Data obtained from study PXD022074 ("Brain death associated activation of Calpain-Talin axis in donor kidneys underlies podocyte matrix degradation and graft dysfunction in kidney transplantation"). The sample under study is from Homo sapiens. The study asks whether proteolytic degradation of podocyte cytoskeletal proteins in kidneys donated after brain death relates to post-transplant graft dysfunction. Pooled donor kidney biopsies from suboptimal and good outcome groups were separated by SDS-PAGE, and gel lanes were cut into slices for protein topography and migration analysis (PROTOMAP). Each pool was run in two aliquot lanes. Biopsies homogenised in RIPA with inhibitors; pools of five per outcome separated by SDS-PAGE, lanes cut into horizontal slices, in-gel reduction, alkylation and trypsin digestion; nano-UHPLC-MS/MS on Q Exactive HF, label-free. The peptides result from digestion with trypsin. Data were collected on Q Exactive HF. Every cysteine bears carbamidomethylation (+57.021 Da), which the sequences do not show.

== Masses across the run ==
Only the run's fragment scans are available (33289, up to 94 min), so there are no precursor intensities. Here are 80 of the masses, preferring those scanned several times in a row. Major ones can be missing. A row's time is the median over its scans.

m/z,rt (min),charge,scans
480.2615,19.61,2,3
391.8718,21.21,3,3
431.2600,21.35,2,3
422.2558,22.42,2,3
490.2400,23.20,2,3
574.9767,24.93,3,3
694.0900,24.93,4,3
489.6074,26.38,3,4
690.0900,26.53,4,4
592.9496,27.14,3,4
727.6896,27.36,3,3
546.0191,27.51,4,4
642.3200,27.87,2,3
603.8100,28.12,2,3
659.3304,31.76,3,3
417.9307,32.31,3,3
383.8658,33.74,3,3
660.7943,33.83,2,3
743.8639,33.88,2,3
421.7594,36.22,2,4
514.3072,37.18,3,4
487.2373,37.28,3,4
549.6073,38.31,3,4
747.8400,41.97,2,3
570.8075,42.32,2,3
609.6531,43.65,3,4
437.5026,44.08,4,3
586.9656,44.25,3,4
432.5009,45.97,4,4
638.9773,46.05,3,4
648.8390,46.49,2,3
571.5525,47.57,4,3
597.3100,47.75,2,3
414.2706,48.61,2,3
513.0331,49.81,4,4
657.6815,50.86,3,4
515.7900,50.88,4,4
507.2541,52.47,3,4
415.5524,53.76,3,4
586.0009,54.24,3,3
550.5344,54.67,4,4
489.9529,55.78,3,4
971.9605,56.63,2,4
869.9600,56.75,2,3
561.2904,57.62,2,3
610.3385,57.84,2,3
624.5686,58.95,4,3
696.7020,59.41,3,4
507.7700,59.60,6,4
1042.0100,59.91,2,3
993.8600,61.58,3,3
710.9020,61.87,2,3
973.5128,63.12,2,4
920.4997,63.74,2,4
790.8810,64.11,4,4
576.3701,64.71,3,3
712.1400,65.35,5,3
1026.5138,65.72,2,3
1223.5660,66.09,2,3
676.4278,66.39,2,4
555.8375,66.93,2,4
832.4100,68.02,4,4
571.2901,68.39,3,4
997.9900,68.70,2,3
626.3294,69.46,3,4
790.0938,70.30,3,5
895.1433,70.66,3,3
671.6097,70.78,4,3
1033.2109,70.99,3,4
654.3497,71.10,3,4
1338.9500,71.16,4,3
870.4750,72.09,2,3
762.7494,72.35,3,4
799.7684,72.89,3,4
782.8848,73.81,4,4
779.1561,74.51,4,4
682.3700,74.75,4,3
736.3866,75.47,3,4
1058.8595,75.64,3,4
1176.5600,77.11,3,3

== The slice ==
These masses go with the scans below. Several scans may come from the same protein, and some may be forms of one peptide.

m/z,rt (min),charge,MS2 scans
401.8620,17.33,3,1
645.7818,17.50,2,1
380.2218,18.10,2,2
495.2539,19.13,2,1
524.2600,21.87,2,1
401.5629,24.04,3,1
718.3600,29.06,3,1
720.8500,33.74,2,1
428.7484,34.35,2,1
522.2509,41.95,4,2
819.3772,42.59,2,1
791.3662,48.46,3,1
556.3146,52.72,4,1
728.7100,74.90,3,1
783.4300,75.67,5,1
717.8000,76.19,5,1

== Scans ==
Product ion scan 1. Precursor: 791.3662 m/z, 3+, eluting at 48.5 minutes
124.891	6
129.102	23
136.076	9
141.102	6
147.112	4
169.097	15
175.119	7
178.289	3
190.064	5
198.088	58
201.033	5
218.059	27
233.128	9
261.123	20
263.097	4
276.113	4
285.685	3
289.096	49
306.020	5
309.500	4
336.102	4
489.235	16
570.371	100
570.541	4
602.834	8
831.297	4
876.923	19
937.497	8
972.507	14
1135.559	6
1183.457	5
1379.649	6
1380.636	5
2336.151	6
Candidate sequences:
* GCAYPAPYLDEYGETDPGLKR [fairly confident]
Assigned peaks: y1 175.12, y5 570.37, y5^2+ 285.69, y9 972.51, y12 1379.65, y15^2+ 876.92, b2 218.06, b3 289.10, a2 190.06, internal PA-28 141.10, internal PA 169.10, internal YP-28 233.13, internal YP 261.12, internal PYLD 489.24, immonium Y 136.08

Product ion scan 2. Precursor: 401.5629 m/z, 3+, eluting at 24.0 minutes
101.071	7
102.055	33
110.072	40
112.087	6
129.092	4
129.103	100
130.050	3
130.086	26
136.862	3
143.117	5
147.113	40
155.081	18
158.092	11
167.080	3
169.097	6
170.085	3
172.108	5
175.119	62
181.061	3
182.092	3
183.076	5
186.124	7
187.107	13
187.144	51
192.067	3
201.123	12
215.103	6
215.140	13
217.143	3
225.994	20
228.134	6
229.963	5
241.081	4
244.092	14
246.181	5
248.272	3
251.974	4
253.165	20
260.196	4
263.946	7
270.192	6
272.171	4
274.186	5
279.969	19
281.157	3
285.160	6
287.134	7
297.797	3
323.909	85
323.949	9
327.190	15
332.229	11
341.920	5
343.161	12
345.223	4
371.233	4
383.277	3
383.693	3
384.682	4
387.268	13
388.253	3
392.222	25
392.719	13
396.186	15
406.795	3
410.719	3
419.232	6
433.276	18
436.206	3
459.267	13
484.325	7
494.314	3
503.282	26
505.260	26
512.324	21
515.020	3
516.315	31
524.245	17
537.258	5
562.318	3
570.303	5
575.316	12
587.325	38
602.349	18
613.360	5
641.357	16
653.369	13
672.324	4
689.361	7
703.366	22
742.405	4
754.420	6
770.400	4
Candidate sequences:
* LRLEEETGKK [fairly confident]
Assigned peaks: y1 147.11, y3 332.23, y4 433.28, y4^2+ 217.14, y5 562.32, b2 270.19, b3 383.28, b4 512.32, b5 641.36, b6 770.40, y1-18 129.10, y1-17 130.09, b2-17 253.17, b4-18 494.31, a4 484.33, a6 742.41, immonium E 102.06, immonium R-17 112.09

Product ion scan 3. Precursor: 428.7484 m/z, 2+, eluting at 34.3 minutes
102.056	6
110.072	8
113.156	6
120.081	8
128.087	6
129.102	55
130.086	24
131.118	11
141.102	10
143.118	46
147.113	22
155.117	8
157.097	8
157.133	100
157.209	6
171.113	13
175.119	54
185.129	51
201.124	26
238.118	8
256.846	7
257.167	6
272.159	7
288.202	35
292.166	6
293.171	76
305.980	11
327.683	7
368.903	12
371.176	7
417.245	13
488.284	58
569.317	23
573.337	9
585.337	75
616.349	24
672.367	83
Candidate sequences:
* ALSPAELR [confident]
Assigned peaks: y1 175.12, y2 288.20, y3 417.25, y4 488.28, y5 585.34, y5^2+ 293.17, y6 672.37, b2 185.13, b3 272.16, y6-18^2+ 327.68, a2 157.13, internal LS 201.12, immonium E 102.06

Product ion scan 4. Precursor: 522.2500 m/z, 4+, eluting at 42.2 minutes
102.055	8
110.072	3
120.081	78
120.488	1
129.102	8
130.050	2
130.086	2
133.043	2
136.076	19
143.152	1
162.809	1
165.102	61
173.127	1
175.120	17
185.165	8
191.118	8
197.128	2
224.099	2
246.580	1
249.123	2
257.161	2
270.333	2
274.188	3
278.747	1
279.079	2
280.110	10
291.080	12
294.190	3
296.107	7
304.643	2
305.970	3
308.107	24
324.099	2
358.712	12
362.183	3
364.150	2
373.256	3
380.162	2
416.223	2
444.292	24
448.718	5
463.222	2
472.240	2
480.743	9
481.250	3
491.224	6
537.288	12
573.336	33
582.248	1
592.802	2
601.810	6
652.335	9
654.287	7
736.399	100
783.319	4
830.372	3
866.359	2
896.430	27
Candidate sequences:
* [Gln->pyro-Glu]-QLHEYETELEDERKQR [confident]
Assigned peaks: y1 175.12, y4^2+ 294.19, y5^2+ 358.71, y6^2+ 416.22, y7^2+ 480.74, y8^2+ 537.29, y9^2+ 601.81, y10^2+ 652.34, b3 362.18, b4 491.22, b5 654.29, y9-18^2+ 592.80, b7-18 866.36, a2 197.13, immonium E 102.06, immonium H 110.07, immonium Y 136.08

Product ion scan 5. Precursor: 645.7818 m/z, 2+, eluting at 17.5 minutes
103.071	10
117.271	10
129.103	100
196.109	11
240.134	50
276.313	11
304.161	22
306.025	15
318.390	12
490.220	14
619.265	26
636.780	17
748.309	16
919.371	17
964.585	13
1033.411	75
Candidate sequences:
* EKNGNEEGEER [confident]
Assigned peaks: y2 304.16, y4 490.22, y5 619.27, y6 748.31, y8 919.37, y9 1033.41, b2-18 240.13, prec-18^2+ 636.78

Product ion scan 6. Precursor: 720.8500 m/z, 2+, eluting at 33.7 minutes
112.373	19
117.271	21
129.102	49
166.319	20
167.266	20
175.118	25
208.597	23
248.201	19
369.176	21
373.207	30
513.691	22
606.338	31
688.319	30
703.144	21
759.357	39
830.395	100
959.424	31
Candidate sequences:
* [Gln->pyro-Glu]-QKELEAASAPEER [confident]
Assigned peaks: y1 175.12, y6 688.32, y7 759.36, y8 830.40, y9 959.42, b3 369.18

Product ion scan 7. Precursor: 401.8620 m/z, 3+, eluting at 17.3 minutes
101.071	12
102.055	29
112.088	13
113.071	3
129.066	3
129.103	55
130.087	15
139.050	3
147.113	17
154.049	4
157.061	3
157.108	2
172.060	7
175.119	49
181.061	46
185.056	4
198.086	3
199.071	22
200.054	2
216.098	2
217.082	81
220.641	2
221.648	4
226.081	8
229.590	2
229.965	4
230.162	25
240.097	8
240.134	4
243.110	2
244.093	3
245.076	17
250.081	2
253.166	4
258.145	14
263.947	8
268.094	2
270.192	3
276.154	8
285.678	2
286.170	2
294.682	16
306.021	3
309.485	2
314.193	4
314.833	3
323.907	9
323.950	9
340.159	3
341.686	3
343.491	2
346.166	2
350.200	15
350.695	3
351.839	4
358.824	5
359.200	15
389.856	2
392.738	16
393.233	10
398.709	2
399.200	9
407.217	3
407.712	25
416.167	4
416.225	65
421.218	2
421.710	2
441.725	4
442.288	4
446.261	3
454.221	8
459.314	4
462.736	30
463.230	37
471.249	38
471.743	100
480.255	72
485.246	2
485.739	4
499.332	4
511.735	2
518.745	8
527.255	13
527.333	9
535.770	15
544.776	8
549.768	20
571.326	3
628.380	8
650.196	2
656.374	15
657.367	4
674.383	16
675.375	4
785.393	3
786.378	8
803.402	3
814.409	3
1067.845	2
Candidate sequences:
* DEQNEEKRR [confident]
Assigned peaks: y1 175.12, y3 459.31, y3^2+ 230.16, y4^2+ 294.68, y5^2+ 359.20, y6^2+ 416.23, y7^2+ 480.26, y8^2+ 544.78, b2 245.08, y1-18 157.11, y2-17 314.19, y3-17 442.29, y3-17^2+ 221.65, y4-17 571.33, y4-18^2+ 285.68, y4-17^2+ 286.17, y5-18^2+ 350.20, y5-17^2+ 350.70, y6-17 814.41, y6-18^2+ 407.22, y6-17^2+ 407.71, y7-18^2+ 471.25, y7-17^2+ 471.74, y8-18^2+ 535.77, a2 217.08, internal NE-28 216.10, internal NE-18 226.08, internal EK-18 240.13, internal QN 243.11, internal NE 244.09, internal EK 258.15, immonium Q 101.07, immonium E 102.06, immonium R-17 112.09

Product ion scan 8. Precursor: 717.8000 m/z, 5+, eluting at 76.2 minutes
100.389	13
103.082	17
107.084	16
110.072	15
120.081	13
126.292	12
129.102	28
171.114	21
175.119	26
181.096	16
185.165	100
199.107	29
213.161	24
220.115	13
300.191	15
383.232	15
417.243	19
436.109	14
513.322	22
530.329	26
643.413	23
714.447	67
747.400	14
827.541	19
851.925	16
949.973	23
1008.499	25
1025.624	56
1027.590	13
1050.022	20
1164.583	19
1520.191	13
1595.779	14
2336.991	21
Candidate sequences:
* VLSIN[Deamidated]GVDVTEARHDHAVSLLTAASPTIALLLER with an M+2 precursor [tentative]
* VLSINGVDVTEARHDHAVSLLTAASPTIALLLER with an M+3 precursor [doubtful]
Either deamidation, or the instrument picked a heavier isotope.
Assigned peaks for the leading candidate: y1 175.12, y3 417.24, y4 530.33, y5 643.41, y6 714.45, y7 827.54, y9 1025.62, y9^2+ 513.32, b2 213.16, b3 300.19, a2 185.17, internal AV 171.11, internal PT-18 181.10, internal PT 199.11, internal PTIA 383.23, immonium H 110.07

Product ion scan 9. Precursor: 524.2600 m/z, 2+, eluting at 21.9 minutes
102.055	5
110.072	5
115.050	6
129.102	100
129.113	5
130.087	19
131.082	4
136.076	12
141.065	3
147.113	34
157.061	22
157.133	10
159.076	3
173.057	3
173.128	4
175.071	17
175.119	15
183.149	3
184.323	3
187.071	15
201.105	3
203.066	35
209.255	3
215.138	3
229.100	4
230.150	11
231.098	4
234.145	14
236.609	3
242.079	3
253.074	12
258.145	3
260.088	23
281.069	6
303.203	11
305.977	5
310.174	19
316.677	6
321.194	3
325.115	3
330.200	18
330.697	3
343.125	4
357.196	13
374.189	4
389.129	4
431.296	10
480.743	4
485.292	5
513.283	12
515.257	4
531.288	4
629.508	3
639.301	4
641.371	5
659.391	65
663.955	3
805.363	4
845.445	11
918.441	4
Candidate sequences:
* SDGEPMKGVK [confident]
Assigned peaks: y1 147.11, y3 303.20, y4 431.30, y6 659.39, y6^2+ 330.20, y9^2+ 480.74, b2 203.07, b3 260.09, b4 389.13, y1-18 129.10, y1-17 130.09, b3-18 242.08, a2 175.07, prec-18^2+ 515.26, internal GE-28 159.08, internal DG 173.06, internal GE 187.07, internal PM-28 201.11, internal PM 229.10, internal PMK 357.20, internal PMKGV 513.28, immonium E 102.06

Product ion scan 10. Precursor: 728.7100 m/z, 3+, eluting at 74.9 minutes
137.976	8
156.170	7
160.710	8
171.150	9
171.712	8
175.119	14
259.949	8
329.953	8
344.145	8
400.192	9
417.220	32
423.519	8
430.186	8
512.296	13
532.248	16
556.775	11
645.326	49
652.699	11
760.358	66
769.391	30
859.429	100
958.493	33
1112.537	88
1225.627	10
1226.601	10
Candidate sequences: unknown
A peptide near this m/z would explain some peaks: NRLQQELDDLVVDLDNQR, charge 3, m/z 728.37; its peaks: y1 175.12, y3 417.22, b4 512.30, y4 532.25, y6 760.36, b6 769.39, y7 859.43, y8 958.49, b9 1112.54

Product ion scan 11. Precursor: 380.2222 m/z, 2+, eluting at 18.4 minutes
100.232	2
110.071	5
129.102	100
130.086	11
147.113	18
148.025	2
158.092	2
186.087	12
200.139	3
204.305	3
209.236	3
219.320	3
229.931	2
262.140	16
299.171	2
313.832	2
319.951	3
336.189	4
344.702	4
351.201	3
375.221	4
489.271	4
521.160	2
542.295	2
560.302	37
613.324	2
Candidate sequences:
* AKANLDK [confident]
Assigned peaks: y1 147.11, y2 262.14, y3 375.22, y4 489.27, y5 560.30, y6^2+ 344.70, b2 200.14, b6 613.32, y1-18 129.10, y1-17 130.09, y5-18 542.30, y6-17^2+ 336.19, internal AN-28 158.09, internal AN 186.09, internal ANL 299.17

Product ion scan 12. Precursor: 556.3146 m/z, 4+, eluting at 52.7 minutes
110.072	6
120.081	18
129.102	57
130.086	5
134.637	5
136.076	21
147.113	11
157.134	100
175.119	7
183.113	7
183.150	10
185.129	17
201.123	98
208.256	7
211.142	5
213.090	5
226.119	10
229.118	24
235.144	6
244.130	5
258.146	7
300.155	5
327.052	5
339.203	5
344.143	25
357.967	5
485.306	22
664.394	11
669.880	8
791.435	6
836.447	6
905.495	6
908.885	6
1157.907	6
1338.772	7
Candidate sequences:
* ALDIDLDKPLADSEKLPIQK [fairly confident]
Assigned peaks: y1 147.11, y4 485.31, y12 1338.77, y12^2+ 669.88, y14^2+ 791.44, y16^2+ 905.50, b2 185.13, b3 300.16, y1-18 129.10, y1-17 130.09, y2-17 258.15, a2 157.13, internal PIQ 339.20, internal DID 344.14

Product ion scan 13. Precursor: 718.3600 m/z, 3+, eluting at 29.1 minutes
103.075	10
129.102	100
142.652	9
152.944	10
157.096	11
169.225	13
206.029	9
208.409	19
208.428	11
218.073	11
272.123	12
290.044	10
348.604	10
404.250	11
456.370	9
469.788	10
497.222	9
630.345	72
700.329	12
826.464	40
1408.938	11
Candidate sequences:
* GVDTEDAHKSNATPVPEVASK with an M+1 precursor [fairly confident]
Assigned peaks: y4 404.25, y6 630.35, y8 826.46, b2 157.10, b3 272.12, a2 129.10

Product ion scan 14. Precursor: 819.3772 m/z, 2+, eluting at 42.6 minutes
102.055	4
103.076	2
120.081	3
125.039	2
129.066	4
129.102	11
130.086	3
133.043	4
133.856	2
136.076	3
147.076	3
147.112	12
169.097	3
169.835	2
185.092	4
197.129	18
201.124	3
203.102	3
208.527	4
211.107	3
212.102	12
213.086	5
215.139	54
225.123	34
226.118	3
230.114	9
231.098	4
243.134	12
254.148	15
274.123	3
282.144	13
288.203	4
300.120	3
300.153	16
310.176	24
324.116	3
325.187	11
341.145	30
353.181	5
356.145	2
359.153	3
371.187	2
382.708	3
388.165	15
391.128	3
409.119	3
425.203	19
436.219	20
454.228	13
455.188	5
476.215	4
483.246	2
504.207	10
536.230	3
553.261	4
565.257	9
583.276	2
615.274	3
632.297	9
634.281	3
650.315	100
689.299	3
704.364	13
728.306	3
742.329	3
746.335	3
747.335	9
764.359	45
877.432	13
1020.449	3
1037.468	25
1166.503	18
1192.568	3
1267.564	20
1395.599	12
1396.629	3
Candidate sequences:
* ELGATECINPQDYK [confident]
Assigned peaks: y1 147.11, y2 310.18, y3 425.20, y4 553.26, y5 650.32, y6 764.36, y7 877.43, y8 1037.47, y9 1166.50, y10 1267.56, y10^2+ 634.28, y12 1395.60, b2 243.13, b3 300.15, b4 371.19, y1-18 129.10, y1-17 130.09, y4-17 536.23, y5-18 632.30, y6-18 746.34, y6-17 747.34, y8-17 1020.45, y12-18^2+ 689.30, b2-18 225.12, b3-18 282.14, b4-18 353.18, b5-18 454.23, b6-18 583.28, a1 102.06, a2 215.14, internal GA 129.07, internal TE-28 203.10, internal NP 212.10, internal TE-18 213.09, internal PQ 226.12, internal GAT 230.11, internal TE 231.10, internal CI 274.12, internal INP 325.19, internal PQD 341.15, internal GATE 359.15, internal CIN 388.17, internal TEC 391.13, internal NPQD 455.19, internal TECI 504.21, immonium C(cam) 133.04, immonium Y 136.08

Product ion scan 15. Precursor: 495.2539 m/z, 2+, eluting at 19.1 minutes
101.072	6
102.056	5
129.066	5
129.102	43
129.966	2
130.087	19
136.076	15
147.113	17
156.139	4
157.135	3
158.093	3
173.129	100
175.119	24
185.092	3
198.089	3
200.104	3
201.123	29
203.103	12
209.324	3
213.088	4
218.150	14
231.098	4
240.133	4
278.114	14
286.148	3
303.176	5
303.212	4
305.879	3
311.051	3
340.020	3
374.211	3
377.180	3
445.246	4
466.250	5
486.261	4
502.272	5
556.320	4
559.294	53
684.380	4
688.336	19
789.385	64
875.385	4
Candidate sequences:
* TVTEGGAAQR [confident]
Assigned peaks: y1 175.12, y2 303.18, y3 374.21, y4 445.25, y5 502.27, y6 559.29, y7 688.34, y8 789.39, b2 201.12, y1-17 158.09, y2-17 286.15, a2 173.13, internal GA 129.07, internal AQ 200.10, internal TE-28 203.10, internal TE-18 213.09, internal TE 231.10, immonium Q 101.07, immonium E 102.06

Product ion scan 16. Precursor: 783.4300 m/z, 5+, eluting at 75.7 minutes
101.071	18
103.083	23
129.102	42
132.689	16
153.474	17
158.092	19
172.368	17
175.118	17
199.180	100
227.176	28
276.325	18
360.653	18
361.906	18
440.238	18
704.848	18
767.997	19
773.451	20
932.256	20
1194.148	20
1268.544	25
Candidate sequences: no reliable match

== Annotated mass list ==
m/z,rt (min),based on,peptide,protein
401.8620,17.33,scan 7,DEQNEEKRR,MYH11
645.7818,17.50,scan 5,EKNGNEEGEER,NOMO2 (or a close relative)
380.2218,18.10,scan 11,AKANLDK,MYH11
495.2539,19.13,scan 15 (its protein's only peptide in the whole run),TVTEGGAAQR,PPP1R9A (rests on one peptide)
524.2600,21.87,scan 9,SDGEPMKGVK,NOMO2 (or a close relative)
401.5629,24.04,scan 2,LRLEEETGKK,SLC22A2
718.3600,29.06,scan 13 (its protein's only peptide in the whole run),GVDTEDAHKSNATPVPEVASK with an M+1 precursor,PPP1R9A (rests on one peptide)
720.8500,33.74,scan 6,[Gln->pyro-Glu]-QKELEAASAPEER,EIF4G3
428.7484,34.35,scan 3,ALSPAELR,SCRIB
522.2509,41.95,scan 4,[Gln->pyro-Glu]-QLHEYETELEDERKQR,MYH11
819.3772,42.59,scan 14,ELGATECINPQDYK,ADH1B (or a close relative)
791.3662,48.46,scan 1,GCAYPAPYLDEYGETDPGLKR,UBR1
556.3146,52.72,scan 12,ALDIDLDKPLADSEKLPIQK,AP3D1
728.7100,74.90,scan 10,no label,-
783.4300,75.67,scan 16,no label,-
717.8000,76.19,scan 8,VLSIN[Deamidated]GVDVTEARHDHAVSLLTAASPTIALLLER with an M+2 precursor (uncertain),SCRIB

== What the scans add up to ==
- Scans 3 and 8: 2 peptides of Protein scribble homolog (SCRIB, Q14160). These scans cover residues 915-948 and 1484-1491 of its 1655 residues.
- Scans 4, 7 and 11: 3 peptides of Myosin-11 (MYH11, P35749). These scans cover residues 1218-1224, 1584-1592 and 1597-1612 of its 1972 residues.
- Scans 5 and 9: 2 peptides of BOS complex subunit NOMO2 (NOMO2, Q5JPE7). These scans cover residues 225-234 and 722-732 of its 1267 residues. Each could also come from a close relative.
- Scans 13 and 15: 2 peptides of Neurabin-1 (PPP1R9A, Q9ULJ8). These scans cover residues 265-285 and 538-547 of its 1098 residues.